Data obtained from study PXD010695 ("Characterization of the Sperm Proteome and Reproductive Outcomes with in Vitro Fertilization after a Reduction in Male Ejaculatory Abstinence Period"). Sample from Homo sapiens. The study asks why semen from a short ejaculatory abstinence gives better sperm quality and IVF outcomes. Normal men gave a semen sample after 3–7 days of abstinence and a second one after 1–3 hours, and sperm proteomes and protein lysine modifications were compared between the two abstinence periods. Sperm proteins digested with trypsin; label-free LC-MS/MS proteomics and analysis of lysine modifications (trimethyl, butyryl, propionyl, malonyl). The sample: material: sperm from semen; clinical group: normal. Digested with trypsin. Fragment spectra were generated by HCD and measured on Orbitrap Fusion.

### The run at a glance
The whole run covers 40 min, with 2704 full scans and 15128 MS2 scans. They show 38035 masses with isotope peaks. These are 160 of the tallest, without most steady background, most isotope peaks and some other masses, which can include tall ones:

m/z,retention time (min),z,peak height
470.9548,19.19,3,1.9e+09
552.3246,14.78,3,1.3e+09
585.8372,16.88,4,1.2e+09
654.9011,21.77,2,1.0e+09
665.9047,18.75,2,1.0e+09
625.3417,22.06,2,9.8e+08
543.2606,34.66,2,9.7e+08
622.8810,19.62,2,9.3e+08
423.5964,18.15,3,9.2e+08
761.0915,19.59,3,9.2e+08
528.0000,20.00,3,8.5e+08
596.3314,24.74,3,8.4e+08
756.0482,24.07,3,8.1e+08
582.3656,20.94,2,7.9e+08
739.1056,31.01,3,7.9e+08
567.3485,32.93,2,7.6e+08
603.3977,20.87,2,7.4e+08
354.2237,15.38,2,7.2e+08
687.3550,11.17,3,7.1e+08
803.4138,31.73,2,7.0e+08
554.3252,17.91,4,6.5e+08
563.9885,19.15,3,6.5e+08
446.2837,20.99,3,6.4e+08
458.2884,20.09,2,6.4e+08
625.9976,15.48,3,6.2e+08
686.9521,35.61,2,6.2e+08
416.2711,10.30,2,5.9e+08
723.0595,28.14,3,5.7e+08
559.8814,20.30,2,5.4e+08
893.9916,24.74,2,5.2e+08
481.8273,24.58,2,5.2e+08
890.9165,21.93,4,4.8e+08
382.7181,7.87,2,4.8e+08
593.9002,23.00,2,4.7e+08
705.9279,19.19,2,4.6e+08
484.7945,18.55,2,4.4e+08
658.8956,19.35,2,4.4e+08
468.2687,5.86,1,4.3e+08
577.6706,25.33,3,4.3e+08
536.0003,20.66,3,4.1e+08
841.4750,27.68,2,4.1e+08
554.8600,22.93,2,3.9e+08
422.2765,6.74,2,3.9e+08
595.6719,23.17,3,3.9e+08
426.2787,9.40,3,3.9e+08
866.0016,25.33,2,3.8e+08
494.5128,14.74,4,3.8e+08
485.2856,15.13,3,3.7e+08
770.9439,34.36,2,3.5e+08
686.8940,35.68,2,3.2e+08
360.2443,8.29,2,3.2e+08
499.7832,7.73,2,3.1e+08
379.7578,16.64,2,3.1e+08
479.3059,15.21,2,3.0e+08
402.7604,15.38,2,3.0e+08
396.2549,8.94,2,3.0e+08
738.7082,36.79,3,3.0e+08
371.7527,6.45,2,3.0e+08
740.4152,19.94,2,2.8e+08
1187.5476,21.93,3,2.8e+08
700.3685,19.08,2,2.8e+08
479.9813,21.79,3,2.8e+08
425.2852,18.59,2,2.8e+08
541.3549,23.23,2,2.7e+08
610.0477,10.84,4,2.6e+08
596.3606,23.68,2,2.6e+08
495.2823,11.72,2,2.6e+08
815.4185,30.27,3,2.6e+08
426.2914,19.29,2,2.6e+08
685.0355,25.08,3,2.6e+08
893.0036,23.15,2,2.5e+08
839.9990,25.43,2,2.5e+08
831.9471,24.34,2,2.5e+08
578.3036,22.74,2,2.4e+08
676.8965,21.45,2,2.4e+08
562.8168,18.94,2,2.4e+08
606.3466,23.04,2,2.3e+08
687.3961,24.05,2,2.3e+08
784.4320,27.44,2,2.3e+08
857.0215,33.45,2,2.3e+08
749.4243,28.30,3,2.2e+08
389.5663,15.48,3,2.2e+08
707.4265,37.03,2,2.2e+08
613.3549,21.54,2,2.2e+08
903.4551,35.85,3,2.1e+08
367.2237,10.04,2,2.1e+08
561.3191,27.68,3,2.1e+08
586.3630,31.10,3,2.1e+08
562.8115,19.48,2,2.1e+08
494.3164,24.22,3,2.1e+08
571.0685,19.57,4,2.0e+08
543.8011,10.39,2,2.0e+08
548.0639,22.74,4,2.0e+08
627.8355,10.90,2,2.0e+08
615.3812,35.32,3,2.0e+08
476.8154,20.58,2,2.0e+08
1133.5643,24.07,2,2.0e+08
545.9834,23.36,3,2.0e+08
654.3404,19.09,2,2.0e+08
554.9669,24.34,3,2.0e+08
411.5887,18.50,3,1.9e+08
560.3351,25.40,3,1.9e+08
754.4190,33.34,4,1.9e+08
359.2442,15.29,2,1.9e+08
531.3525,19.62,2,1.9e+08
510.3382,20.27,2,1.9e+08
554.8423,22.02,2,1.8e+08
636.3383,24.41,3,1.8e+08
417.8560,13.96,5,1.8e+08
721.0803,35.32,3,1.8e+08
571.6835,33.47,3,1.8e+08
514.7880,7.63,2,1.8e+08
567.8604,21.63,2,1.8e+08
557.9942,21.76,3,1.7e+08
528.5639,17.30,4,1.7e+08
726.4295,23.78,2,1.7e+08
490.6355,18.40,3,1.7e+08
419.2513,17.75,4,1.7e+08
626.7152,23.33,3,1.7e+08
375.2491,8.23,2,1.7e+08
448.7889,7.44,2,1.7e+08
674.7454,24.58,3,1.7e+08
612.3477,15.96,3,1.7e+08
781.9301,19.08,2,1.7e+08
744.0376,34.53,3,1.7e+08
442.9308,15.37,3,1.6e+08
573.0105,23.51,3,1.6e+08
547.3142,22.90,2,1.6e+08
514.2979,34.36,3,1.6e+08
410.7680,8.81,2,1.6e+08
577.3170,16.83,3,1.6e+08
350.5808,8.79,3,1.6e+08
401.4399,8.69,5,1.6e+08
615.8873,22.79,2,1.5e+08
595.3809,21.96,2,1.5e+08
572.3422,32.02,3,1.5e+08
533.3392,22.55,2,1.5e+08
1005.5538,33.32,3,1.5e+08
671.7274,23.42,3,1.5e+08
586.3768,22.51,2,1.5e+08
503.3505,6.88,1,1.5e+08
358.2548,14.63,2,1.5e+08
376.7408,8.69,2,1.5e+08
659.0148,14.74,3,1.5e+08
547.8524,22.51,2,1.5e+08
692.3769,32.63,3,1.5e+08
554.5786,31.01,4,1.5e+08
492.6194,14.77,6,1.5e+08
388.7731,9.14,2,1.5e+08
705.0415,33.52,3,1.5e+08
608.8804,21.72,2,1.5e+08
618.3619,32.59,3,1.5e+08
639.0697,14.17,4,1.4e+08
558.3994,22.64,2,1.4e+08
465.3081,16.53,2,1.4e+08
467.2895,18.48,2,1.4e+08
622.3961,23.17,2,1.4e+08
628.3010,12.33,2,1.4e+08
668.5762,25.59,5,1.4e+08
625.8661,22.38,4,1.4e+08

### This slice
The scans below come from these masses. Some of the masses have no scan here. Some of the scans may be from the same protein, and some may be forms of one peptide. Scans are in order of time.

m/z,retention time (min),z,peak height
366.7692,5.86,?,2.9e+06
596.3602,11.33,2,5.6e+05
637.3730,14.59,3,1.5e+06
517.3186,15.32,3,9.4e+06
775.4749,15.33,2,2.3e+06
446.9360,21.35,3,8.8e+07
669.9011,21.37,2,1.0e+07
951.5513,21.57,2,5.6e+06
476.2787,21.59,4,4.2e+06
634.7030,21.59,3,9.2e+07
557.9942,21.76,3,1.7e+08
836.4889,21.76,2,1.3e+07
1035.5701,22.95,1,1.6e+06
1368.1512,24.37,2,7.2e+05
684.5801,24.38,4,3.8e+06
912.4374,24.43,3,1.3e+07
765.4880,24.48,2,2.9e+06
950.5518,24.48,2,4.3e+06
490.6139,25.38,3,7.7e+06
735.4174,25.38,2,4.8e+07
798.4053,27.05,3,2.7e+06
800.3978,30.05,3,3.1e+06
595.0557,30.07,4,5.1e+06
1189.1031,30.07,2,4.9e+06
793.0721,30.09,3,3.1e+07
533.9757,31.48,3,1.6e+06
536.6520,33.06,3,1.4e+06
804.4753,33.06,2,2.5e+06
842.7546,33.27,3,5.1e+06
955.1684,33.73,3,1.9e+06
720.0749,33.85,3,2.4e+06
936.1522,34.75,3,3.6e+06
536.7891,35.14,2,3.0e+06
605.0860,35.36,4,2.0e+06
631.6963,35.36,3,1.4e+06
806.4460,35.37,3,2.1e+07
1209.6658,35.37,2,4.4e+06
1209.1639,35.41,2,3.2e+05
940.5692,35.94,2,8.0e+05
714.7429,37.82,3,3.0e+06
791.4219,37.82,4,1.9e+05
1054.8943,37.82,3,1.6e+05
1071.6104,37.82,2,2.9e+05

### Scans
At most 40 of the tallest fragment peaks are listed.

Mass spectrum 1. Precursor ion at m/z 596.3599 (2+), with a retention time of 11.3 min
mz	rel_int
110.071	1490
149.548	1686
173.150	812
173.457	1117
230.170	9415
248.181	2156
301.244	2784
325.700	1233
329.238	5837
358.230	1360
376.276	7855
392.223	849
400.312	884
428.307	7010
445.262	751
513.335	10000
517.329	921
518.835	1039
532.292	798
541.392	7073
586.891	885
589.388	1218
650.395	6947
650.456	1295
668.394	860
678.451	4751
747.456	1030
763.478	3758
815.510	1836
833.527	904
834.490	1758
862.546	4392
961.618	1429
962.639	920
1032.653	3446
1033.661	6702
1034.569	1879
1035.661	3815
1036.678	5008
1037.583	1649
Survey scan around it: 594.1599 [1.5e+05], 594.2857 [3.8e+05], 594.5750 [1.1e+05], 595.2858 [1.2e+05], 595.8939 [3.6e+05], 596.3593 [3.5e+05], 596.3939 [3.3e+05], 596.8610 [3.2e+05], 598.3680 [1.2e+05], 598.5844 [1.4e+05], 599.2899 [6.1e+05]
Interpretation: [+229.1629]-QSSAGGVK[+229.1629]
Confidence: probable
Alternatives: none
Ion assignments:
ion	m/z
whole tag	230.170
b1	358.230
y1	376.276
b2	445.262
b3	532.292
y4	589.388
y6	747.456
y7	834.490

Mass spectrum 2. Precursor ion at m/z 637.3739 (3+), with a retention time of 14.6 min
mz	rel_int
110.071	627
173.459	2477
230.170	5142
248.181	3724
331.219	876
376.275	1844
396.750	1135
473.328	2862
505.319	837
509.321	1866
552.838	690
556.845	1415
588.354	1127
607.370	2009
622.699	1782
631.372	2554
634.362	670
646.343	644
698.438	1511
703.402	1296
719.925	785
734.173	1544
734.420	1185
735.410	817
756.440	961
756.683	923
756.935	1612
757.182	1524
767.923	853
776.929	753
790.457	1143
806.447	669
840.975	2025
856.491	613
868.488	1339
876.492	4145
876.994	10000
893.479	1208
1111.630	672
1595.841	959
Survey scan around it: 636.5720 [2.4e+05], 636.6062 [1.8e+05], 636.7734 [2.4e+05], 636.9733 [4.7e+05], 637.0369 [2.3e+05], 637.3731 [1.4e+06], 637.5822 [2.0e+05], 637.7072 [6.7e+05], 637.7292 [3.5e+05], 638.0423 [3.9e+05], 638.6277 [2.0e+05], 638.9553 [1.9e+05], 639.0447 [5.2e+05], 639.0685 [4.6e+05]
Interpretation: [+229.1629]-TTVK[+229.1629]ESATEEK[+229.1629]
Confidence: secure
Alternatives: none
Ion assignments:
ion	m/z
whole tag	230.170
b1	331.219
y1	376.275
y2	505.319
b5^2+	509.321
b6^2+	552.838
b7^2+	588.354
prec-H2O^3+	631.372
y3	634.362
b9^2+	703.402
y4	735.410
b10^2+	767.923
y10^2+	790.457
y5	806.447
y6	893.479

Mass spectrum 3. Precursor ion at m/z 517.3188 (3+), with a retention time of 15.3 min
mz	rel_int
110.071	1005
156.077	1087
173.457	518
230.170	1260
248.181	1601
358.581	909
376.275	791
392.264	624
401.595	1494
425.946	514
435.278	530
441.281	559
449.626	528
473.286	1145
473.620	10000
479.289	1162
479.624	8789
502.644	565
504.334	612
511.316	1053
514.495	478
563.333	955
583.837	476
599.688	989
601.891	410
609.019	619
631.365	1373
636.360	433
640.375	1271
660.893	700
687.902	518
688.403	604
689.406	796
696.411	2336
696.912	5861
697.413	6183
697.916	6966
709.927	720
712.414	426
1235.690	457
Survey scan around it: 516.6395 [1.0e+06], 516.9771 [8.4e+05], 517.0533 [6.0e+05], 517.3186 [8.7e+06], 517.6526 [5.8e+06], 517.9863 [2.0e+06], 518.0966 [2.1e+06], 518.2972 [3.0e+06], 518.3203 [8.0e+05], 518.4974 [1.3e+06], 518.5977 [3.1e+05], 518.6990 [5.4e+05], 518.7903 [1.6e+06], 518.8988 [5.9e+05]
Interpretation: [+229.1629]-K[+229.1629]K[+229.1629]EETDL
Confidence: probable
Alternatives: none
Ion assignments:
ion	m/z
whole tag	230.170
prec-H2O^3+	511.316
b4^2+	601.891
b6^2+	709.927

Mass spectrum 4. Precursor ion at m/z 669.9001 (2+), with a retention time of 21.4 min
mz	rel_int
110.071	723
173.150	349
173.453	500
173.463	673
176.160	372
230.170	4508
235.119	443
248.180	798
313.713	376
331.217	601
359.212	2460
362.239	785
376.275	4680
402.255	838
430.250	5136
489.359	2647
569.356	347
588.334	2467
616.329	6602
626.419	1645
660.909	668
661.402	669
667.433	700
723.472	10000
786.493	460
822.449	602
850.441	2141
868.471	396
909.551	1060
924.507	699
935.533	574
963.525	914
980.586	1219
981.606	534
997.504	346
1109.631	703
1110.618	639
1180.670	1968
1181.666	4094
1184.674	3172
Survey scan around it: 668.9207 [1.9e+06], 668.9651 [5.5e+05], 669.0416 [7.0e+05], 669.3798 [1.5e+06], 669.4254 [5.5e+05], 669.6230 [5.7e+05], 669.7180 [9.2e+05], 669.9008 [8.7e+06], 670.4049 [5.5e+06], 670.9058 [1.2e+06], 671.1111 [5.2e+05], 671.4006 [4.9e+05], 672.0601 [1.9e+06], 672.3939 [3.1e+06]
Interpretation: [+229.1629]-EAWPHIK[+229.1629]
Confidence: secure
Alternatives: none
Ion assignments:
ion	m/z
H immonium	110.071
whole tag	230.170
int(PH)	235.119
a1	331.217
b1	359.212
y4^2+	362.239
y1	376.275
a2	402.255
b2	430.250
y2	489.359
a3	588.334
b3	616.329
y3	626.419
y4	723.472
a5	822.449
b5	850.441
y5	909.551
a6	935.533
b6	963.525
y6	980.586

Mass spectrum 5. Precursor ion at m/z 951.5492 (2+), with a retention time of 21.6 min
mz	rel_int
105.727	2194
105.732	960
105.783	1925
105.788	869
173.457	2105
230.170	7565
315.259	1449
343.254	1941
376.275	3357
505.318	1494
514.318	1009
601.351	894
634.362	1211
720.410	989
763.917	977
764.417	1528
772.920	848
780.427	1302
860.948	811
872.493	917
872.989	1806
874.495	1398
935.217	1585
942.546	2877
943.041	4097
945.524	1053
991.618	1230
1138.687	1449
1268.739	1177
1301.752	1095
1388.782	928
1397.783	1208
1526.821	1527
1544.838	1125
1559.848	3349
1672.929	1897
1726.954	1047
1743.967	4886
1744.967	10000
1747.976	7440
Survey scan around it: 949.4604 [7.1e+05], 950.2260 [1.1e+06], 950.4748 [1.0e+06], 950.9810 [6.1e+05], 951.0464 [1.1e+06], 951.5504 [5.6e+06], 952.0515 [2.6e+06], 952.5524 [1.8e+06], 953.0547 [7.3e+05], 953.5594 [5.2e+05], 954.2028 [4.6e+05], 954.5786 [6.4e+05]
Interpretation: [+229.1629]-IGNSYFK[+229.1629]EEK[+229.1629]
Confidence: secure
Alternatives: none
Ion assignments:
ion	m/z
whole tag	230.170
a1	315.259
b1	343.254
y1	376.275
y2	505.318
b3	514.318
b4	601.351
y3	634.362
b9^2+	763.917
b5	764.417
y9^2+	780.427
prec-H2O^2+	942.546
prec-NH3^2+	943.041
y4	991.618
y5	1138.687
b7	1268.739
y6	1301.752
y7	1388.782
b8	1397.783
b9	1526.821
y9	1559.848

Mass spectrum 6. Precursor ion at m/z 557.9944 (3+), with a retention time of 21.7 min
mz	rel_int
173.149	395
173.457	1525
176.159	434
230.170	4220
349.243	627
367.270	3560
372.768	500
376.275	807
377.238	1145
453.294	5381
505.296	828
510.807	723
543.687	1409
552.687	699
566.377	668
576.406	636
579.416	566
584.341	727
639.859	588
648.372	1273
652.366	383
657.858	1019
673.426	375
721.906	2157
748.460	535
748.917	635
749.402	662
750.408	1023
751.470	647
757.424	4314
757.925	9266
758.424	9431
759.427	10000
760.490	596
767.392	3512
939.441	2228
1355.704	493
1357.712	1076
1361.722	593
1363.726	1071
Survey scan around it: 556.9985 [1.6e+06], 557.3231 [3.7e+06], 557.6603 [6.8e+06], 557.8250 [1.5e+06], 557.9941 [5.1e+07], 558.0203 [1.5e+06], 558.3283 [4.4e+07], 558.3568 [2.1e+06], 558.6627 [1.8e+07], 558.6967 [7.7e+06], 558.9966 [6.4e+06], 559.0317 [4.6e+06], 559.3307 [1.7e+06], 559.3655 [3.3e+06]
Interpretation: [+229.1629]-FQFDGDK[+229.1629]K[+229.1629]
Confidence: secure
Alternatives: none
Ion assignments:
ion	m/z
whole tag	230.170
a1	349.243
y2^2+	367.270
y1	376.275
b1	377.238
y4^2+	453.294
b2	505.296
y5^2+	510.807
y6^2+	584.341
y7^2+	648.372
b3	652.366
b4	767.392
b6	939.441

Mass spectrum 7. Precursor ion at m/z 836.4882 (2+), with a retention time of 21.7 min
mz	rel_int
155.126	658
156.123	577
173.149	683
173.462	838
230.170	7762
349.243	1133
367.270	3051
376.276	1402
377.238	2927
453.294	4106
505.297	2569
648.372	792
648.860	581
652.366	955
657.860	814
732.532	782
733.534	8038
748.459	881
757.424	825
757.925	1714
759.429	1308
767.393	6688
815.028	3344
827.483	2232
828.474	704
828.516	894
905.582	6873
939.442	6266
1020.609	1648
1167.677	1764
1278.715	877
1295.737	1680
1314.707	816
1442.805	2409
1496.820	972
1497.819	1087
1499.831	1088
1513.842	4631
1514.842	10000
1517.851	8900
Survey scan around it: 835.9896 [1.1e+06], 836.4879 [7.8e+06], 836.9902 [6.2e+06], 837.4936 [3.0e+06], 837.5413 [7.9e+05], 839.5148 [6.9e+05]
The same neutral mass as scan 6, in a different charge state and at about the same time. The peaks in common include scan 6's b1, b2, b3, b4, b6, y1, y4^2+ and y7^2+.
Interpretation: [+229.1629]-FQFDGDK[+229.1629]K[+229.1629]
Confidence: secure
Alternatives: none
Ion assignments:
ion	m/z
whole tag	230.170
a1	349.243
y1	376.276
b1	377.238
y4^2+	453.294
b2	505.297
y7^2+	648.372
b7^2+	648.860
b3	652.366
y2	733.534
b4	767.393
prec-H2O^2+	827.483
y4	905.582
b6	939.442
y5	1020.609
y6	1167.677
y7-NH3	1278.715
y7	1295.737

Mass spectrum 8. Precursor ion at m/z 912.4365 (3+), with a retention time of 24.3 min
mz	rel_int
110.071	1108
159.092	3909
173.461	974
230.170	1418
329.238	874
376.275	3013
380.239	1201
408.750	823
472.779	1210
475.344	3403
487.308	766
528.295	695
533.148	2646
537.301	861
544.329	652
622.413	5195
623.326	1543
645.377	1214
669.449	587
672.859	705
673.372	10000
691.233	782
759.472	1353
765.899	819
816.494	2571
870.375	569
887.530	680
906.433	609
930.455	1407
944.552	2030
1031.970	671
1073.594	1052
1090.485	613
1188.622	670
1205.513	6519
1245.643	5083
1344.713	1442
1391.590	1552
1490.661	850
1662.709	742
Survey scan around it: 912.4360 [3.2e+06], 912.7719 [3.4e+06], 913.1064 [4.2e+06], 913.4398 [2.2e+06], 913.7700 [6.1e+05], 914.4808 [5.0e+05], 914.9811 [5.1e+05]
Interpretation: [+229.1629]-VGTGEPC[+57.0215]C[+57.0215]DWVGDEGAGHFVK[+229.1629]
Confidence: secure
Alternatives: none
Ion assignments:
ion	m/z
H immonium	110.071
W immonium	159.092
whole tag	230.170
b1	329.238
y1	376.275
y4^2+	380.239
y5^2+	408.750
y7^2+	472.779
y2	475.344
b3	487.308
y8-H2O^2+	528.295
int(PC[+57.0215]C[+57.0215]D)	533.148
y8^2+	537.301
b4	544.329
y3	622.413
y10^2+	623.326
a5	645.377
y11^2+	672.859
b5	673.372
y4	759.472
y12^2+	765.899
y5	816.494
y6	887.530
prec-H2O^3+	906.433
b7	930.455
y7	944.552
y16^2+	1031.970
y8	1073.594
b8	1090.485
y9	1188.622
b9	1205.513
y10	1245.643
y11	1344.713
b10	1391.590
b11	1490.661
b13	1662.709

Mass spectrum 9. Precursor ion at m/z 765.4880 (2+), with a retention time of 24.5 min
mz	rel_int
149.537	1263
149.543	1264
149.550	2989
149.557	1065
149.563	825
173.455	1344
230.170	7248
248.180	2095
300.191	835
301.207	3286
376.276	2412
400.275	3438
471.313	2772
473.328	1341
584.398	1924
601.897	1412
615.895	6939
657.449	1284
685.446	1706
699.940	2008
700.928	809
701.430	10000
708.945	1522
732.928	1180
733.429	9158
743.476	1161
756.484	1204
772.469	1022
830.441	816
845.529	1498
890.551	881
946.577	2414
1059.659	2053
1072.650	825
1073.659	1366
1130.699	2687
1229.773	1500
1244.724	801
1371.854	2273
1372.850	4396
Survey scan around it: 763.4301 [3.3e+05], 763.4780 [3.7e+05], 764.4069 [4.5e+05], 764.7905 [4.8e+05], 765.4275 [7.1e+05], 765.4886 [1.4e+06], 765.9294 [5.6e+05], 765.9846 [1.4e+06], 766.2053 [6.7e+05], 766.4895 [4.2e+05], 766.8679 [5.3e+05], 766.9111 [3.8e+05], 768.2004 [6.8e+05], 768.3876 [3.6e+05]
Interpretation: [+229.1629]-AVALTSTK[+229.1629]PAL
Confidence: secure
Alternatives: none
Ion assignments:
ion	m/z
whole tag	230.170
y3	300.191
b1	301.207
b2	400.275
b3	471.313
b4	584.398
b8^2+	615.895
y4	657.449
b5	685.446
b10^2+	699.940
prec-H2O^2+	756.484
b6	772.469
y6	845.529
y7	946.577
y8	1059.659
y9	1130.699
y10	1229.773

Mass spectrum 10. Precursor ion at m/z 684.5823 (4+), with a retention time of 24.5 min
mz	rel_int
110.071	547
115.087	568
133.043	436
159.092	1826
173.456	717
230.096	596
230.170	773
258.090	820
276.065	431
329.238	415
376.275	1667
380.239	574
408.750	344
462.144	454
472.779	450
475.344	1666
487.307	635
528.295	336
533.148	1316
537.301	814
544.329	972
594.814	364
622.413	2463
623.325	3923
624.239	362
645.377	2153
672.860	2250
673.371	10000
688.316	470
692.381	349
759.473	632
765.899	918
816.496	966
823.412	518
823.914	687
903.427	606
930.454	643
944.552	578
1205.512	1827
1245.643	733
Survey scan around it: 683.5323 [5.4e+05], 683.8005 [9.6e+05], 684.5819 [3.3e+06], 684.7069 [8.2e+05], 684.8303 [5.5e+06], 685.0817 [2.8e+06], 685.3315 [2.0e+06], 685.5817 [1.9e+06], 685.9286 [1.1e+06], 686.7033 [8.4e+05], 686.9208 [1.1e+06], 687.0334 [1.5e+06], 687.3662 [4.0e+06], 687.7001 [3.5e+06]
The same neutral mass as scan 8, in a different charge state and at about the same time. Recurring here: scan 8's y5^2+, y7, y7^2+, y8^2+, y10, y10^2+, y11^2+ and y12^2+.
Interpretation: [+229.1629]-VGTGEPC[+57.0215]C[+57.0215]DWVGDEGAGHFVK[+229.1629]
Confidence: secure
Alternatives: none
Ion assignments:
ion	m/z
H immonium	110.071
C(cam) immonium	133.043
W immonium	159.092
int(PC[+57.0215]-CO)	230.096
whole tag	230.170
int(PC[+57.0215])	258.090
int(C[+57.0215]D)	276.065
b1	329.238
y1	376.275
y4^2+	380.239
y5^2+	408.750
int(C[+57.0215]DW)	462.144
y7^2+	472.779
y2	475.344
b3	487.307
y8-H2O^2+	528.295
int(PC[+57.0215]C[+57.0215]D)	533.148
y8^2+	537.301
b4	544.329
y9^2+	594.814
y3	622.413
y10^2+	623.325
a5	645.377
y11^2+	672.860
b5	673.371
y16^3+	688.316
y4	759.473
y12^2+	765.899
y5	816.496
y13^2+	823.412
y13^2+ isotope	823.914
y14^2+	903.427
b7	930.454
y7	944.552
b9	1205.512
y10	1245.643

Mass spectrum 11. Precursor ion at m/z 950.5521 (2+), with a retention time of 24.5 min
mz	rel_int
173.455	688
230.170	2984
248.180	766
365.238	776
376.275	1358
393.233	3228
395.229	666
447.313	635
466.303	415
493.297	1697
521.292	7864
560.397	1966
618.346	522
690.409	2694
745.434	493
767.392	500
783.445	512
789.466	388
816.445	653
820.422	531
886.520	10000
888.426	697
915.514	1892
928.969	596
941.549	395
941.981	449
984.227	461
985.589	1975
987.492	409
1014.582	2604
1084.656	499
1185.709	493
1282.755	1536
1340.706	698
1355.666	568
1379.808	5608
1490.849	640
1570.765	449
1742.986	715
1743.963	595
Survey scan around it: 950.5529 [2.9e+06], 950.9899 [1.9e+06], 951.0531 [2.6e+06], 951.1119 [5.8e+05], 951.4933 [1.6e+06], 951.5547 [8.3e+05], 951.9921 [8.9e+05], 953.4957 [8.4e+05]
Interpretation: unassigned

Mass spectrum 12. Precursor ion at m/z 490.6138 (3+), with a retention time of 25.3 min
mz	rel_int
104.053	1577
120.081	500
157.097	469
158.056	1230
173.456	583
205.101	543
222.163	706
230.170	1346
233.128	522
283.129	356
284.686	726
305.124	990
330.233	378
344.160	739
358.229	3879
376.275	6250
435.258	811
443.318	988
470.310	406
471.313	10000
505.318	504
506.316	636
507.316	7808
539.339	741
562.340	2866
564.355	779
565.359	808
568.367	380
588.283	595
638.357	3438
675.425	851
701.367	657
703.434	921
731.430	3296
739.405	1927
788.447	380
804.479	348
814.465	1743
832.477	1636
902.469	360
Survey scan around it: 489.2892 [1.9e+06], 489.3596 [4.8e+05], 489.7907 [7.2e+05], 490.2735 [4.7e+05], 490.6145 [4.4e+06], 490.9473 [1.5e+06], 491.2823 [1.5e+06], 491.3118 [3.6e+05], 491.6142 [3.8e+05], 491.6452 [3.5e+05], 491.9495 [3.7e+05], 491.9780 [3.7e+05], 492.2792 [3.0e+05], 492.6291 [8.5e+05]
Interpretation: [+229.1629]-QIPYTMMK[+229.1629]
Confidence: secure
Alternatives: none
Ion assignments:
ion	m/z
M immonium	104.053
whole tag	230.170
a1	330.233
b1	358.229
y1	376.275
a2	443.318
b2	471.313
y2	507.316
b3	568.367
y3	638.357
a4	703.434
b4	731.430
y4	739.405
a5	804.479
b5-H2O	814.465
b5	832.477
y5	902.469

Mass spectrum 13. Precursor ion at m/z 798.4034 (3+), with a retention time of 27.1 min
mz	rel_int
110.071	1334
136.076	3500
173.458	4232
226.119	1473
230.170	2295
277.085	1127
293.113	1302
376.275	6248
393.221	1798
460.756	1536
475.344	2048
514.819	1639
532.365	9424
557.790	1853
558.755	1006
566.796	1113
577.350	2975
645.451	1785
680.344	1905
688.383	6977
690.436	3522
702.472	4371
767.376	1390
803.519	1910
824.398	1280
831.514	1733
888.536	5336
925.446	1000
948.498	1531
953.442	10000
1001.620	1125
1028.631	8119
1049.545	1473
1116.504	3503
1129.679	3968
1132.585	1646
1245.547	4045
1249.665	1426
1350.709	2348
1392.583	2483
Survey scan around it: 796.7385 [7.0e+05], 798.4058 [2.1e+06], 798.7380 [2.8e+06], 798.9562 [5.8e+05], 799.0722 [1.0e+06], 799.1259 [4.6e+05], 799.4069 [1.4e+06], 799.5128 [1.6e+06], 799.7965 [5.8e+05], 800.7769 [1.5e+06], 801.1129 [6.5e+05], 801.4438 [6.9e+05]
Interpretation: [+229.1629]-TGYESGEYEM[+15.9949]LGEGLGVK[+229.1629]
Confidence: secure
Alternatives: none
Ion assignments:
ion	m/z
Y immonium	136.076
whole tag	230.170
int(EM[+15.9949])	277.085
int(YE)	293.113
y1	376.275
y2	475.344
y3	532.365
y4	645.451
b4	680.344
y5	702.472
b5	767.376
b6	824.398
y6	831.514
y7	888.536
a7	925.446
b7	953.442
y8	1001.620
b8	1116.504
b9	1245.547
b10	1392.583

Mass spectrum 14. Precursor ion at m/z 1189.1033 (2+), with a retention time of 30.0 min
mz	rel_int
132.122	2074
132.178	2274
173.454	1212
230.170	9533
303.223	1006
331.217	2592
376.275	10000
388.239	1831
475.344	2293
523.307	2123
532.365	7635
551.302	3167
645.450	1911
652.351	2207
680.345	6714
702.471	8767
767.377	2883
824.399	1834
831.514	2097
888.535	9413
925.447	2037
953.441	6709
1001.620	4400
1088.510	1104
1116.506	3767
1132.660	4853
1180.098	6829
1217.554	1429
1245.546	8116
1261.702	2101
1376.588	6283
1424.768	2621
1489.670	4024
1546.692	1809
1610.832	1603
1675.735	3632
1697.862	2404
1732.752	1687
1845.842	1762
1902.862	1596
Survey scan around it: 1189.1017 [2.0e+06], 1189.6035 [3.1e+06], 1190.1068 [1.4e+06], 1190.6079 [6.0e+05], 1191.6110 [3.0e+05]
Compared with scan 13, this peptide measures about 16.00 Da lighter. Recurring here: that scan's y1, y2, y3, y4, y5, y6, y7 and y8. Moved by the same mass: scan 13's b10 to 1376.588.
Interpretation: [+229.1629]-TGYESGEYEMLGEGLGVK[+229.1629]
Confidence: secure
Alternatives: none
Ion assignments:
ion	m/z
whole tag	230.170
a1	303.223
b1	331.217
y1	376.275
b2	388.239
y2	475.344
a3	523.307
y3	532.365
b3	551.302
y4	645.450
a4	652.351
b4	680.345
y5	702.471
b5	767.377
b6	824.399
y6	831.514
y7	888.535
a7	925.447
b7	953.441
y8	1001.620
a8	1088.510
b8	1116.506
y9	1132.660
prec-H2O^2+	1180.098
a9	1217.554
b9	1245.546
y10	1261.702
b10	1376.588
y11	1424.768
b11	1489.670
b12	1546.692
y13	1610.832
b13	1675.735
y14	1697.862
b14	1732.752
b15	1845.842
b16	1902.862

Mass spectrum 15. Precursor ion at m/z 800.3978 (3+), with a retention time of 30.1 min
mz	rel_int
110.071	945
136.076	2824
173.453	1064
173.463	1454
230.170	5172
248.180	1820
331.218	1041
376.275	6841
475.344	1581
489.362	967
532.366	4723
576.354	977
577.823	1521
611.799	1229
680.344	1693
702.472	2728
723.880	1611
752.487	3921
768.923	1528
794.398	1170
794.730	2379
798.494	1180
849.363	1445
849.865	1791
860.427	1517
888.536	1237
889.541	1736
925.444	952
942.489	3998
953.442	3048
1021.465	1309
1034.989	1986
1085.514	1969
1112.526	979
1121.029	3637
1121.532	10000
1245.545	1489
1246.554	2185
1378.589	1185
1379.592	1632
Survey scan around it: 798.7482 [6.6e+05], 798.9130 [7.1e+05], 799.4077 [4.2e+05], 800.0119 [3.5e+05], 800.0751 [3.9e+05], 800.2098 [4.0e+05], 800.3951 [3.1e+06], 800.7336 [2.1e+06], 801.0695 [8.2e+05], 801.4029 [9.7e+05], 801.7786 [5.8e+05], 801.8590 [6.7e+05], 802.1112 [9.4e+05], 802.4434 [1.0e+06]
Interpretation: unassigned

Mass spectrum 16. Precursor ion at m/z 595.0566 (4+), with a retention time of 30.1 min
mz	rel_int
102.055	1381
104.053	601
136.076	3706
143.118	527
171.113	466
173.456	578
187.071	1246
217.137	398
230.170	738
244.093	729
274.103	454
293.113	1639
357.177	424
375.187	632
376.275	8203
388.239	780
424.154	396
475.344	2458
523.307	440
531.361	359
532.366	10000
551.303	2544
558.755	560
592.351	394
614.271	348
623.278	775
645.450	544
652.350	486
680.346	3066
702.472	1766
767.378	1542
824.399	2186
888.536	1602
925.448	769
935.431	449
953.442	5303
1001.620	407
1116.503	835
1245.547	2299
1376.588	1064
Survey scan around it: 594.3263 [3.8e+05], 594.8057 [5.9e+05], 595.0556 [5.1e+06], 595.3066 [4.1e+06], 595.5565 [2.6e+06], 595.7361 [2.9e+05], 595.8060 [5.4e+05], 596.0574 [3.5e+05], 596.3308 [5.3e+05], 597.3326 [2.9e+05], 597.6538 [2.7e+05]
The same neutral mass as scan 14, in a different charge state and at about the same time. Shared peaks include that scan's b10, y1, y2, y3, y4, y5, y7 and y8.
Interpretation: [+229.1629]-TGYESGEYEMLGEGLGVK[+229.1629]
Confidence: secure
Alternatives: none
Ion assignments:
ion	m/z
E immonium	102.055
M immonium	104.053
Y immonium	136.076
int(LG-CO)	143.118
int(LG)	171.113
int(GE)	187.071
whole tag	230.170
int(GEG)	244.093
int(ESG)	274.103
int(YE)	293.113
int(LGEG)	357.177
y1	376.275
b2	388.239
int(YEM)	424.154
y2	475.344
a3	523.307
y3	532.366
b3	551.303
y4	645.450
a4	652.350
b4	680.346
y5	702.472
b5	767.378
b6	824.399
y7	888.536
a7	925.448
b7-H2O	935.431
b7	953.442
y8	1001.620
b8	1116.503
b9	1245.547
b10	1376.588

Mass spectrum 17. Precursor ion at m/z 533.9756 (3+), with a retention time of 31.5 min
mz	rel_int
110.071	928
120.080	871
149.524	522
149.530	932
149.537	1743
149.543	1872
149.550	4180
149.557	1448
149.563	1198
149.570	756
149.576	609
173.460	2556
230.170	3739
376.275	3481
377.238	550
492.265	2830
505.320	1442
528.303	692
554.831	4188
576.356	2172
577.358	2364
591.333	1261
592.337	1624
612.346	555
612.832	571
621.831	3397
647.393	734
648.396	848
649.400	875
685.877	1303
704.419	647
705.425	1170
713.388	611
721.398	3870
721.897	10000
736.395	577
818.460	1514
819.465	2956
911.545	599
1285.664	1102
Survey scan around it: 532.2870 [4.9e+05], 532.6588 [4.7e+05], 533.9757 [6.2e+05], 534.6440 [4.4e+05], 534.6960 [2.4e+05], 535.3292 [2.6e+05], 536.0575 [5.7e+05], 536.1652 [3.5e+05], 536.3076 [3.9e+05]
Interpretation: not identified

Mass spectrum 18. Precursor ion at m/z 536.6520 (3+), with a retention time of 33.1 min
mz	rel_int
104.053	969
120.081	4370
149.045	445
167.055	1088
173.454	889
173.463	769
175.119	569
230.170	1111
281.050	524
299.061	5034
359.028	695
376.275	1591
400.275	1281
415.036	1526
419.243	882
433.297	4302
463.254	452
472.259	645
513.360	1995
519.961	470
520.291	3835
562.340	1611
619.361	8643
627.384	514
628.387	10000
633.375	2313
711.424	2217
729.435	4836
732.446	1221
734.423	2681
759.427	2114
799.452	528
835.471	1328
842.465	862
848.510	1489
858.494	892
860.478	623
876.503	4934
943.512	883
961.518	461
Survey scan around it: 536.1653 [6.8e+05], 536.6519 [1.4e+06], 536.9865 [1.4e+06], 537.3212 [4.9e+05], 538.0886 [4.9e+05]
Interpretation: [+229.1629]-GLLDTFIGEGK[+229.1629]
Confidence: secure
Alternatives: none
Ion assignments:
ion	m/z
F immonium	120.081
whole tag	230.170
y1	376.275
b2	400.275
y2	433.297
b3	513.360
y3	562.340
y4	619.361
b4	628.387
b5-H2O	711.424
b5	729.435
y5	732.446
a6	848.510
b6-H2O	858.494
b6	876.503

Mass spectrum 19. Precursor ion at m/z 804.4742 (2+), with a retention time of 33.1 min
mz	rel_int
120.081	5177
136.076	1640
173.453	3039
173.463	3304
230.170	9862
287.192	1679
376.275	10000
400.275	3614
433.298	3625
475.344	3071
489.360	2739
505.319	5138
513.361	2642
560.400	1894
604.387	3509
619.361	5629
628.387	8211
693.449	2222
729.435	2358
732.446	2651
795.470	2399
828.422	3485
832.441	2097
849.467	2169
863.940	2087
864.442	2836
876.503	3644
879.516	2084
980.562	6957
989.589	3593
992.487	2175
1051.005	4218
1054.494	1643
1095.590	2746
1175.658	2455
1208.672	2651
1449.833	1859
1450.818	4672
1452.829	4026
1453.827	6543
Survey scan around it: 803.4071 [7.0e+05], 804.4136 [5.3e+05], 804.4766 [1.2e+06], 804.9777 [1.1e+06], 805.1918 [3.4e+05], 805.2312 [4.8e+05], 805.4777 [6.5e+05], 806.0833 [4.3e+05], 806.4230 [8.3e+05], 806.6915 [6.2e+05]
The same neutral mass as scan 18, at another charge and at about the same time. Recurring here: that scan's b3, b4, b5, b6, y1, y2, y4 and y5.
Interpretation: [+229.1629]-GLLDTFIGEGK[+229.1629]
Confidence: secure
Alternatives: none
Ion assignments:
ion	m/z
F immonium	120.081
whole tag	230.170
b1	287.192
y1	376.275
b2	400.275
y2	433.298
b3	513.361
y4	619.361
b4	628.387
b5	729.435
y5	732.446
prec-H2O^2+	795.470
b6	876.503
y6	879.516
y7	980.562
b7	989.589
y8	1095.590
b9	1175.658
y9	1208.672

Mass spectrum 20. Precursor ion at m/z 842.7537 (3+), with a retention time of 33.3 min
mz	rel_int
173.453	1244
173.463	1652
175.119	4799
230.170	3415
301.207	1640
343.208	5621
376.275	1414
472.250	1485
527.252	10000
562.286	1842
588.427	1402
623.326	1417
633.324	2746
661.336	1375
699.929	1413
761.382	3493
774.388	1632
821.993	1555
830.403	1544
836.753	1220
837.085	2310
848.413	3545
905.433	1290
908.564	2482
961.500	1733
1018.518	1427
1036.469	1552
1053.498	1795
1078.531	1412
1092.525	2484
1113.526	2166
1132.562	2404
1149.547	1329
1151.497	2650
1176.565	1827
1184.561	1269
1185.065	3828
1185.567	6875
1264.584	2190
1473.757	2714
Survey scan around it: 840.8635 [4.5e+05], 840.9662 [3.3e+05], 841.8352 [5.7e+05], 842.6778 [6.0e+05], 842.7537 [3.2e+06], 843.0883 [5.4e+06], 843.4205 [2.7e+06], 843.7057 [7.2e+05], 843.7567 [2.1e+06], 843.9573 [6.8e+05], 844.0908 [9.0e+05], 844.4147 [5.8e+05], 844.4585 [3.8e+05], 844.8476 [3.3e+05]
Interpretation: [+229.1629]-AC[+57.0215]TAQSLGNLLDMMYREPAR
Confidence: secure
Alternatives: none
Ion assignments:
ion	m/z
y1	175.119
whole tag	230.170
b1	301.207
y3	343.208
y4	472.250
y8^2+	527.252
b3	562.286
b4	633.324
b5	761.382
y6-NH3	774.388
b6-H2O	830.403
prec-H2O^3+	836.753
prec-NH3^3+	837.085
b6	848.413
y7-NH3	905.433
b7	961.500
b8	1018.518
y8-NH3	1036.469
y8	1053.498
b17^2+	1092.525
y19^2+	1113.526
b9	1132.562
y9-NH3	1151.497
b19^2+	1176.565
y10-NH3	1264.584
b12	1473.757

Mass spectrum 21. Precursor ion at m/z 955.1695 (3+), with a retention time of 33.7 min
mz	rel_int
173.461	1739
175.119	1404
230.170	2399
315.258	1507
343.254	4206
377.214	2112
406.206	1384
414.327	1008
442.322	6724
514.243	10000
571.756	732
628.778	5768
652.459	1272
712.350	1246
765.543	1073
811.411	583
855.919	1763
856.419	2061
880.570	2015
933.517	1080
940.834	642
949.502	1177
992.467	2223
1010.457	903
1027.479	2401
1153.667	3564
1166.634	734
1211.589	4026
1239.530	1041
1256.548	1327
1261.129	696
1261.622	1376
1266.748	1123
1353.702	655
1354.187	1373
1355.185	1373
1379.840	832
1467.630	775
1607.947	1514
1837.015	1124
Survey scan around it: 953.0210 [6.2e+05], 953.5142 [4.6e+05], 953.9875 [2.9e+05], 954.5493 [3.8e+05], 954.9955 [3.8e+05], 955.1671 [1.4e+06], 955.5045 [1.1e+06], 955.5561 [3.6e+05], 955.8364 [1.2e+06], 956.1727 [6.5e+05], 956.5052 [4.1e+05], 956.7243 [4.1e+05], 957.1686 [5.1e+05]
Interpretation: [+229.1629]-LVPLLDTGDIIIDGGN[+0.9840]SEYRDTTR
Confidence: secure
Alternatives: none
Ion assignments:
ion	m/z
y1	175.119
whole tag	230.170
a1	315.258
b1	343.254
y3	377.214
y6^2+	406.206
a2	414.327
b2	442.322
y8^2+	514.243
y9^2+	571.756
y11^2+	628.778
b4	652.459
b5	765.543
y6	811.411
y15^2+	855.919
y15^2+ isotope	856.419
b6	880.570
y18^2+	992.467
y8-NH3	1010.457
y8	1027.479
b9	1153.667
y22^2+	1211.589
y11-NH3	1239.530
y11	1256.548
y23^2+	1261.129
y23^2+ isotope	1261.622
b10	1266.748
b11	1379.840
y13-NH3	1467.630
b13	1607.947
b16	1837.015

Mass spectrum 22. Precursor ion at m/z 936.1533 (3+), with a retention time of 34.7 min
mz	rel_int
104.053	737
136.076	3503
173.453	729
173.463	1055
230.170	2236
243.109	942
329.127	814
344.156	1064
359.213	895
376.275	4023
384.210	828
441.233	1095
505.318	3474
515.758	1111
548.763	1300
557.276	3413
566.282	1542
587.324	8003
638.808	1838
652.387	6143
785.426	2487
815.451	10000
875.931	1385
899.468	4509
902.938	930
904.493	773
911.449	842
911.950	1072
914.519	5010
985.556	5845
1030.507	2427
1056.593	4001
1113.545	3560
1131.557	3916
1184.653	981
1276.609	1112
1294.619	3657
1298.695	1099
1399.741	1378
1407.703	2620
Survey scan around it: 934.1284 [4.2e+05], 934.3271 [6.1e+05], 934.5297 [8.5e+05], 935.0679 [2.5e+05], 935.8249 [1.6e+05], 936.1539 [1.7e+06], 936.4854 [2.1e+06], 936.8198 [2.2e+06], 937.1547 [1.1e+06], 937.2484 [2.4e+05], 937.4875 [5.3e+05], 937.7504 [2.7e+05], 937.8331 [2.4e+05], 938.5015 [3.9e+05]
Interpretation: [+229.1629]-ELDPTNMTYITNQAAVYFEK[+229.1629]
Confidence: secure
Alternatives: none
Ion assignments:
ion	m/z
M immonium	104.053
Y immonium	136.076
whole tag	230.170
int(NQ)	243.109
int(TNQ)	344.156
b1	359.213
y1	376.275
y2	505.318
b3	587.324
y3	652.387
b5	785.426
y4	815.451
b6	899.468
y5	914.519
y6	985.556
b7	1030.507
y7	1056.593
b8-H2O	1113.545
b8	1131.557
y8	1184.653
b9-H2O	1276.609
b9	1294.619
y9	1298.695
y10	1399.741
b10	1407.703

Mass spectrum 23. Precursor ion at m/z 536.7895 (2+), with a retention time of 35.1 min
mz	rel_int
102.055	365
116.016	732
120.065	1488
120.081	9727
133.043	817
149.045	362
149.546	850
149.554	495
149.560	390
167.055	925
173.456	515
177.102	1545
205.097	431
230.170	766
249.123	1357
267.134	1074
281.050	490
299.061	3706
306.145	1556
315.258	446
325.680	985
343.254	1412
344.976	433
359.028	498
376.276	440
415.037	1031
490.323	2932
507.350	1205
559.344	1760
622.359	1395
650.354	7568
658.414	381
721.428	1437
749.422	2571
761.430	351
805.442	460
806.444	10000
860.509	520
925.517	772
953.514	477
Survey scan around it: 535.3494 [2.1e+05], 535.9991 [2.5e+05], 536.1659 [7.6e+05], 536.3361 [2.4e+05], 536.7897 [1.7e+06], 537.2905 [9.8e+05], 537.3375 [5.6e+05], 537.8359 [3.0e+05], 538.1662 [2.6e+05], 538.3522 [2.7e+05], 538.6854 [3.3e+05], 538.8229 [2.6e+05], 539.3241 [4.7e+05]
Interpretation: [+229.1629]-LFC[+57.0215]VGFT
Confidence: secure
Alternatives: none
Ion assignments:
ion	m/z
y1-H2O	102.055
y1	120.065
F immonium	120.081
C(cam) immonium	133.043
int(GF-CO)	177.102
int(GF)	205.097
whole tag	230.170
y2-H2O	249.123
y2	267.134
y3-H2O	306.145
a1	315.258
b1	343.254
b2	490.323
a3	622.359
b3	650.354
a4	721.428
b4	749.422
b5	806.444
a6	925.517
b6	953.514

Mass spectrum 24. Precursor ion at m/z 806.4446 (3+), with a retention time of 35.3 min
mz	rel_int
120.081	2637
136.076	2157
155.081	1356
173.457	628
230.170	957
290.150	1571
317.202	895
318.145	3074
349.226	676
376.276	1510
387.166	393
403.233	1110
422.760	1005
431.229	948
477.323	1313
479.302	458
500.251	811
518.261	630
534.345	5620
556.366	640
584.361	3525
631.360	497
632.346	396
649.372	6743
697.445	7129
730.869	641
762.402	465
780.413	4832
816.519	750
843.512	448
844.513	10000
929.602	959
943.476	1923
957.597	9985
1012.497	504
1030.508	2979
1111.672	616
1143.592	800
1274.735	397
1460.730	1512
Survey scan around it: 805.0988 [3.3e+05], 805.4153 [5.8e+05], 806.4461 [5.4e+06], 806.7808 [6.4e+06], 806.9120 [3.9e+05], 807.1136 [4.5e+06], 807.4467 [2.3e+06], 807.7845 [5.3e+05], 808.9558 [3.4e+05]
Interpretation: [+229.1629]-SPGIIFIPGYLSYMN[+0.9840]GTK[+229.1629]
Confidence: secure
Alternatives: none
Ion assignments:
ion	m/z
F immonium	120.081
Y immonium	136.076
int(PG)	155.081
whole tag	230.170
b1	317.202
int(PGY)	318.145
y1	376.276
int(IPGY)	431.229
y2	477.323
int(PGYLS)	518.261
y3	534.345
a4	556.366
b4	584.361
y4-H2O	631.360
y4-NH3	632.346
y4	649.372
b5	697.445
y11^2+	730.869
y5-H2O	762.402
y5	780.413
a6	816.519
b6	844.513
a7	929.602
y6	943.476
b7	957.597
y7-H2O	1012.497
y7	1030.508
b9	1111.672
y8	1143.592
b10	1274.735
y11	1460.730

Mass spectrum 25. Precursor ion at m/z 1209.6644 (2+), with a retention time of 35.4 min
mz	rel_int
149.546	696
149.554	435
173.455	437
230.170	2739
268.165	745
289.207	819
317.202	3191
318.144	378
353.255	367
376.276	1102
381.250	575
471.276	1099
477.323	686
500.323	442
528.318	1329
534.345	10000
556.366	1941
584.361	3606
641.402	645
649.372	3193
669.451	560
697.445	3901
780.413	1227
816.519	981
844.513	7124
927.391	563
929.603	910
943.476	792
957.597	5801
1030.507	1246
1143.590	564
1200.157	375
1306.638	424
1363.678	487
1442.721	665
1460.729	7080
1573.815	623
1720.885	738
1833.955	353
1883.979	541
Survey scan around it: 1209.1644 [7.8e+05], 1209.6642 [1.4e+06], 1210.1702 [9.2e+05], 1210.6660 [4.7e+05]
Interpretation: [+229.1629]-SPGIIFIPGYLSYMN[+0.9840]GTK[+229.1629] at M+1
Confidence: probable
Alternatives: none
Ion assignments:
ion	m/z
whole tag	230.170
int(PGI)	268.165
a1	289.207
b1	317.202
int(PGY)	318.144
y1	376.276
int(PGII)	381.250
b3	471.276
y2	477.323
int(PGIIF)	528.318
y3	534.345
a4	556.366
b4	584.361
int(PGIIFI)	641.402
y4	649.372
a5	669.451
b5	697.445
y5	780.413
a6	816.519
b6	844.513
a7	929.603
y6	943.476
b7	957.597
y7	1030.507
y8	1143.590
prec-H2O^2+	1200.157
y10	1363.678
y11-H2O	1442.721
y11	1460.729
y12	1573.815
y13	1720.885
y14	1833.955
b15	1883.979

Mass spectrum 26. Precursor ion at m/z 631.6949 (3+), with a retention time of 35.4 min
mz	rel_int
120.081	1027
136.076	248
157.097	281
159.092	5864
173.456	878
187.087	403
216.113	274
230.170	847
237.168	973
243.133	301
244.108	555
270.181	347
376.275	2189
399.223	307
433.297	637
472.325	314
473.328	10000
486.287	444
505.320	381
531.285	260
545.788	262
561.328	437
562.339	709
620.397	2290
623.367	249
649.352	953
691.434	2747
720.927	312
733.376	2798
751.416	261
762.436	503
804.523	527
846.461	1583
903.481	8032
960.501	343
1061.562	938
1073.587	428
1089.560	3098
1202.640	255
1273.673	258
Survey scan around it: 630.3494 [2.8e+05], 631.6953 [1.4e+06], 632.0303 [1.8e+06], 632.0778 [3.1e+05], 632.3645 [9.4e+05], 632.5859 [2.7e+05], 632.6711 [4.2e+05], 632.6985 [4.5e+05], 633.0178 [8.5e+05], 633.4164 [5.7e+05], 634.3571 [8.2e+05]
Interpretation: [+229.1629]-TVMGDLGWIAFPK[+229.1629]
Confidence: secure
Alternatives: none
Ion assignments:
ion	m/z
F immonium	120.081
W immonium	159.092
int(GW-CO)	216.113
whole tag	230.170
y2^2+	237.168
int(GW)	244.108
y1	376.275
y2	473.328
b3	561.328
y3	620.397
y4	691.434
b5	733.376
y5	804.523
b6	846.461
b7	903.481
a8	1061.562
b8	1089.560
b9	1202.640
b10	1273.673

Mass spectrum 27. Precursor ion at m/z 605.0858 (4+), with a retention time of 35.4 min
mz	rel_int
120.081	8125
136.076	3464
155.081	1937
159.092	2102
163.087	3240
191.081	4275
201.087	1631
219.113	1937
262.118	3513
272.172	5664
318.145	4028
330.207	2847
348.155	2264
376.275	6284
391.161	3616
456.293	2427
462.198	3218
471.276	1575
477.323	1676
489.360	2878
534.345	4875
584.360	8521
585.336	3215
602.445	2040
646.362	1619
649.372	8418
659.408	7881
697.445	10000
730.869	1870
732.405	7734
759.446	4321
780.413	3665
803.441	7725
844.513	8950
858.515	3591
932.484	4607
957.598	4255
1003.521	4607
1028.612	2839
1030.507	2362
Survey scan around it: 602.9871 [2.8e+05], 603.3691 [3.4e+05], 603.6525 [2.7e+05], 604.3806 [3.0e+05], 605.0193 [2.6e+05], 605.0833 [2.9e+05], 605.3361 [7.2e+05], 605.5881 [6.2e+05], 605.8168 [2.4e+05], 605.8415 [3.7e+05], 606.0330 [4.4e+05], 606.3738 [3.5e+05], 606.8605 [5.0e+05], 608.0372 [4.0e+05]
Same neutral mass as scan 24, at another charge and at about the same time. The peaks in common include scan 24's b7, y1, y2, y3, y4, y5, y7 and y11^2+.
Interpretation: [+229.1629]-SPGIIFIPGYLSYMN[+0.9840]GTK[+229.1629]
Confidence: secure
Alternatives: none
Ion assignments:
ion	m/z
F immonium	120.081
Y immonium	136.076
int(PG)	155.081
int(PGY)	318.145
y1	376.275
b3	471.276
y2	477.323
y3	534.345
b4	584.360
y4	649.372
b5	697.445
y11^2+	730.869
y5	780.413
b6	844.513
b7	957.598
y7	1030.507

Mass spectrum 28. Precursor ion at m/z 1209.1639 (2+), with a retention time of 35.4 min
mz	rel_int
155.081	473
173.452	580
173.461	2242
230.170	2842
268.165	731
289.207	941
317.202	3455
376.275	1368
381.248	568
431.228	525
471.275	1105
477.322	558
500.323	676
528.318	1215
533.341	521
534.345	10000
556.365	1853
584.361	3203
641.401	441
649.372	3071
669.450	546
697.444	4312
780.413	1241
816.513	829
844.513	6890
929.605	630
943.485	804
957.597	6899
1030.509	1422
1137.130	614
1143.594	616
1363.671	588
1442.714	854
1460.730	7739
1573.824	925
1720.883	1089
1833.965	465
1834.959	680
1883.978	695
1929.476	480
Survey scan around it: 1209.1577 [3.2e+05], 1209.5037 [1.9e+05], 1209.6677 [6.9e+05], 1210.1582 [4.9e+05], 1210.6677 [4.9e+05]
The same neutral mass as scan 27, at another charge and at about the same time. Recurring here: that scan's b6, b7, y1, y2, y3, y4, y5 and y7.
Interpretation: [+229.1629]-SPGIIFIPGYLSYMN[+0.9840]GTK[+229.1629]
Confidence: secure
Alternatives: none
Ion assignments:
ion	m/z
int(PG)	155.081
whole tag	230.170
int(PGI)	268.165
a1	289.207
b1	317.202
y1	376.275
int(PGII)	381.248
int(IPGY)	431.228
b3	471.275
y2	477.322
int(PGIIF)	528.318
y3	534.345
a4	556.365
b4	584.361
int(PGIIFI)	641.401
y4	649.372
a5	669.450
b5	697.444
y5	780.413
a6	816.513
b6	844.513
a7	929.605
b7	957.597
y7	1030.509
y8	1143.594
y10	1363.671
y11-H2O	1442.714
y11	1460.730
y12	1573.824
y13	1720.883
y14	1833.965
y14 isotope	1834.959
b15	1883.978

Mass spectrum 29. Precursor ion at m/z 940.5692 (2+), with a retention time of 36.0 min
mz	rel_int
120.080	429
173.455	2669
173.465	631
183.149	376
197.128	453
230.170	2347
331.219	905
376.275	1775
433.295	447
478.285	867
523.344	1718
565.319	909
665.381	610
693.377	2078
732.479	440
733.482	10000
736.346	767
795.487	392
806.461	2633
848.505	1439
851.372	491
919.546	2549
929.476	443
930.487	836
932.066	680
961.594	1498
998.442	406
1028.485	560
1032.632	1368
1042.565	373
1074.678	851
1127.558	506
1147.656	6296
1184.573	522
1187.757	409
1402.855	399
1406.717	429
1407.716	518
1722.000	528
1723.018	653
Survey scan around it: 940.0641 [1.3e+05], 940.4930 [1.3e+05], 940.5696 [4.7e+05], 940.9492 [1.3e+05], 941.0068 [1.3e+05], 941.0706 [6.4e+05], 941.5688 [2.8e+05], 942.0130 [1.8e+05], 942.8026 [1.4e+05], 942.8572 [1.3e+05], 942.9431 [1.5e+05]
Interpretation: no confident match

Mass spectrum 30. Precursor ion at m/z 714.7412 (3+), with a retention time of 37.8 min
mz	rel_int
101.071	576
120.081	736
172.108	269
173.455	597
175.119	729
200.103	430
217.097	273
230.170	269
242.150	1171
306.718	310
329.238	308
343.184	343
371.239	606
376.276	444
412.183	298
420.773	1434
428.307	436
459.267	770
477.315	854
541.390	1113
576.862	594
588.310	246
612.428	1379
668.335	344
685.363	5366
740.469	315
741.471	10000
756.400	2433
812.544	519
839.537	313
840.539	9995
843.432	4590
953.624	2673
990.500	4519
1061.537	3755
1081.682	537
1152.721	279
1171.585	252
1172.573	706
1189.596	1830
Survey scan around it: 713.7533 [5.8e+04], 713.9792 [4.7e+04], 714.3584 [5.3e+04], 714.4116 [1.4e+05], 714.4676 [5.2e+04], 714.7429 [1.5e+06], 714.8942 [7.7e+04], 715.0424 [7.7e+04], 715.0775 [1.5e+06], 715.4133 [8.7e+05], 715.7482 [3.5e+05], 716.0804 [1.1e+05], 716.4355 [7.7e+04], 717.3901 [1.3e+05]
Interpretation: [+229.1629]-VVLAEVIQAFSAPENAVR
Confidence: secure
Alternatives: none
Ion assignments:
ion	m/z
Q immonium	101.071
F immonium	120.081
int(QA-CO)	172.108
y1	175.119
int(QA)	200.103
whole tag	230.170
int(IQ)	242.150
b1	329.238
y6^2+	343.184
int(APEN)	412.183
b2	428.307
y4	459.267
b3	541.390
y5	588.310
b4	612.428
y6-NH3	668.335
y6	685.363
b5	741.471
y7	756.400
a6	812.544
b6	840.539
y8	843.432
b7	953.624
y9	990.500
y10	1061.537
b8	1081.682
b9	1152.721
y11-H2O	1171.585
y11-NH3	1172.573
y11	1189.596

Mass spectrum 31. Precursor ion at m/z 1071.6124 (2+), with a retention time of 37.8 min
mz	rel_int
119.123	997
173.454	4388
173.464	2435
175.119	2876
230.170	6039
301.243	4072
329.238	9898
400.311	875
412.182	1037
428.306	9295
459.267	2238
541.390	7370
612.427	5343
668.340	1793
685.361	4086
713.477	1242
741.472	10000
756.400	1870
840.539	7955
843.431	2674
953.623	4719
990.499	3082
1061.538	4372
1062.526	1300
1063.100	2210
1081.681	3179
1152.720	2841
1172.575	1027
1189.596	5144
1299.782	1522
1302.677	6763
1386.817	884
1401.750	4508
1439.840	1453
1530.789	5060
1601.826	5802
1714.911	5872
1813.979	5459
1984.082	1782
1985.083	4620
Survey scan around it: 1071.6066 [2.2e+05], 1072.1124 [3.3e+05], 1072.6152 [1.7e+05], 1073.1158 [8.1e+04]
The same neutral mass as scan 30, in a different charge state and at about the same time. Recurring here: that scan's y1, y4, y6, y7, y8, y9, y10 and y11.
Interpretation: [+229.1629]-VVLAEVIQAFSAPENAVR
Confidence: secure
Alternatives: none
Ion assignments:
ion	m/z
y1	175.119
whole tag	230.170
a1	301.243
b1	329.238
a2	400.311
int(APEN)	412.182
b2	428.306
y4	459.267
b3	541.390
b4	612.427
y6-NH3	668.340
y6	685.361
a5	713.477
b5	741.472
y7	756.400
b6	840.539
y8	843.431
b7	953.623
y9	990.499
y10	1061.538
prec-NH3^2+	1063.100
b8	1081.681
b9	1152.720
y11-NH3	1172.575
y11	1189.596
b10	1299.782
y12	1302.677
b11	1386.817
y13	1401.750
b12-H2O	1439.840
y14	1530.789
y15	1601.826
y16	1714.911
y17	1813.979

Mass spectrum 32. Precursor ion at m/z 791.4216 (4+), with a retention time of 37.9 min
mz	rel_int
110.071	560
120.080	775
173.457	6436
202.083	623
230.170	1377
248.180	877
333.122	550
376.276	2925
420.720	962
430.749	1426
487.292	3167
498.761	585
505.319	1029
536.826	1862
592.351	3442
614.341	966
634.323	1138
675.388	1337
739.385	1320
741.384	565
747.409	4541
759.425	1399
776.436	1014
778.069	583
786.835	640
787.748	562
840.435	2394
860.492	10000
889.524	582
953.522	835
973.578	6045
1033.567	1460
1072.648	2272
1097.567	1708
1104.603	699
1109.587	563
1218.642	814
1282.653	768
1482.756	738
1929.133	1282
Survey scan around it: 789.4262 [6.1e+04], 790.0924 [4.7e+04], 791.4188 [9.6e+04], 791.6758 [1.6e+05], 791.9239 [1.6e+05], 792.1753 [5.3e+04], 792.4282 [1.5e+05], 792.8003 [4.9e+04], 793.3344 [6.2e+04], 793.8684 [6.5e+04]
Interpretation: [+229.1629]-TTSDLLLVMSNLYSLNAGSLTM[+15.9949]SEK[+229.1629]
Confidence: secure
Alternatives: none
Ion assignments:
ion	m/z
int(SN)	202.083
whole tag	230.170
int(MSN)	333.122
y1	376.276
y5^2+	420.720
y2	505.319
y3	592.351
b4	634.323
y4-CH4SO	675.388
y4	739.385
b5	747.409
y5-CH4SO	776.436
y5	840.435
b6	860.492
y6-CH4SO	889.524
y6	953.522
b7	973.578
y8-CH4SO	1033.567
b8	1072.648
y8	1097.567
y9-CH4SO	1104.603
y10	1282.653
y12	1482.756

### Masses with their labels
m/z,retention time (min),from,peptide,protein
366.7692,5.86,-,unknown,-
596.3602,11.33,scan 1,[+229.1629]-QSSAGGVK[+229.1629],SPANXC (or a close relative)
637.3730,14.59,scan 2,[+229.1629]-TTVK[+229.1629]ESATEEK[+229.1629],DCTN2
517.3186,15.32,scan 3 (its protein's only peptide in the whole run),[+229.1629]-K[+229.1629]K[+229.1629]EETDL,SLCO6A1 (rests on one peptide)
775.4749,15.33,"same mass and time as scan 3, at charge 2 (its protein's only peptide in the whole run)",[+229.1629]-K[+229.1629]K[+229.1629]EETDL,SLCO6A1 (rests on one peptide)
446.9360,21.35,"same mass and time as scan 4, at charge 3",[+229.1629]-EAWPHIK[+229.1629],PGD
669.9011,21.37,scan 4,[+229.1629]-EAWPHIK[+229.1629],PGD
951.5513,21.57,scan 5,[+229.1629]-IGNSYFK[+229.1629]EEK[+229.1629],STIP1
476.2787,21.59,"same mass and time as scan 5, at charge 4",[+229.1629]-IGNSYFK[+229.1629]EEK[+229.1629],STIP1
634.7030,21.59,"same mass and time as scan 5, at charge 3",[+229.1629]-IGNSYFK[+229.1629]EEK[+229.1629],STIP1
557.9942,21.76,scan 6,[+229.1629]-FQFDGDK[+229.1629]K[+229.1629],PGD
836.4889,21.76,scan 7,[+229.1629]-FQFDGDK[+229.1629]K[+229.1629],PGD
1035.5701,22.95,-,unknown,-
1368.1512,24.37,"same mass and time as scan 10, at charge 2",[+229.1629]-VGTGEPC[+57.0215]C[+57.0215]DWVGDEGAGHFVK[+229.1629],PGD
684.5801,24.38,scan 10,[+229.1629]-VGTGEPC[+57.0215]C[+57.0215]DWVGDEGAGHFVK[+229.1629],PGD
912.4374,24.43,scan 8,[+229.1629]-VGTGEPC[+57.0215]C[+57.0215]DWVGDEGAGHFVK[+229.1629],PGD
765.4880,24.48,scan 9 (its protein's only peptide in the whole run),[+229.1629]-AVALTSTK[+229.1629]PAL,TMC4 (rests on one peptide)
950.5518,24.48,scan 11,unknown,-
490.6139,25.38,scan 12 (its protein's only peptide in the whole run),[+229.1629]-QIPYTMMK[+229.1629],SLC25A3 (rests on one peptide)
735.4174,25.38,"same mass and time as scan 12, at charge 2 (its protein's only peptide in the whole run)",[+229.1629]-QIPYTMMK[+229.1629],SLC25A3 (rests on one peptide)
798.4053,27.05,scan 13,[+229.1629]-TGYESGEYEM[+15.9949]LGEGLGVK[+229.1629],DCTN2
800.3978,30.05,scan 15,unknown,-
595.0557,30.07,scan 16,[+229.1629]-TGYESGEYEMLGEGLGVK[+229.1629],DCTN2
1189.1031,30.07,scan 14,[+229.1629]-TGYESGEYEMLGEGLGVK[+229.1629],DCTN2
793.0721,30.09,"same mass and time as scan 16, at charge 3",[+229.1629]-TGYESGEYEMLGEGLGVK[+229.1629],DCTN2
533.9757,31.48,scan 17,unknown,-
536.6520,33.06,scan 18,[+229.1629]-GLLDTFIGEGK[+229.1629],UGP2
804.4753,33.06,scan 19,[+229.1629]-GLLDTFIGEGK[+229.1629],UGP2
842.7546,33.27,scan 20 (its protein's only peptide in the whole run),[+229.1629]-AC[+57.0215]TAQSLGNLLDMMYREPAR,DGUOK (rests on one peptide)
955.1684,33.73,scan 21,[+229.1629]-LVPLLDTGDIIIDGGN[+0.9840]SEYRDTTR,PGD
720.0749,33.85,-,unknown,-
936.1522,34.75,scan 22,[+229.1629]-ELDPTNMTYITNQAAVYFEK[+229.1629],STIP1
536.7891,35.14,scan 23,[+229.1629]-LFC[+57.0215]VGFT,RPS3A
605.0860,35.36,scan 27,[+229.1629]-SPGIIFIPGYLSYMN[+0.9840]GTK[+229.1629],ABHD10
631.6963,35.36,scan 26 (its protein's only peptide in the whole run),[+229.1629]-TVMGDLGWIAFPK[+229.1629],EPHA5 (rests on one peptide)
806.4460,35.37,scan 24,[+229.1629]-SPGIIFIPGYLSYMN[+0.9840]GTK[+229.1629],ABHD10
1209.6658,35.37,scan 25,[+229.1629]-SPGIIFIPGYLSYMN[+0.9840]GTK[+229.1629] at M+1,ABHD10
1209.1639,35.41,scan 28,[+229.1629]-SPGIIFIPGYLSYMN[+0.9840]GTK[+229.1629],ABHD10
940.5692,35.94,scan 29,unknown,-
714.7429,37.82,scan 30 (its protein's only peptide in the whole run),[+229.1629]-VVLAEVIQAFSAPENAVR,C12orf57 (rests on one peptide)
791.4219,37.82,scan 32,[+229.1629]-TTSDLLLVMSNLYSLNAGSLTM[+15.9949]SEK[+229.1629],UGP2
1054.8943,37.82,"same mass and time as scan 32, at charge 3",[+229.1629]-TTSDLLLVMSNLYSLNAGSLTM[+15.9949]SEK[+229.1629],UGP2
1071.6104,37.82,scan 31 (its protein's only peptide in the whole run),[+229.1629]-VVLAEVIQAFSAPENAVR,C12orf57 (rests on one peptide)

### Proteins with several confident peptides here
- Scans 2, 13, 14 and 16: 2 peptides of Dynactin subunit 2 (DCTN2, Q13561). These scans cover residues 79-96 and 122-132 of its 401 residues.
- Scans 4, 6, 7, 8, 10 and 21: 4 peptides of 6-phosphogluconate dehydrogenase, decarboxylating (PGD, P52209). These scans cover residues 88-111, 148-154, 164-184 and 310-317 of its 483 residues.
- Scans 5 and 22: 2 peptides of Stress-induced-phosphoprotein 1 (STIP1, P31948). These scans cover residues 253-272 and 306-315 of its 543 residues.
- Scans 18, 19 and 32: 2 peptides of UTP--glucose-1-phosphate uridylyltransferase (UGP2, Q16851). These scans cover residues 234-244 and 397-421 of its 508 residues.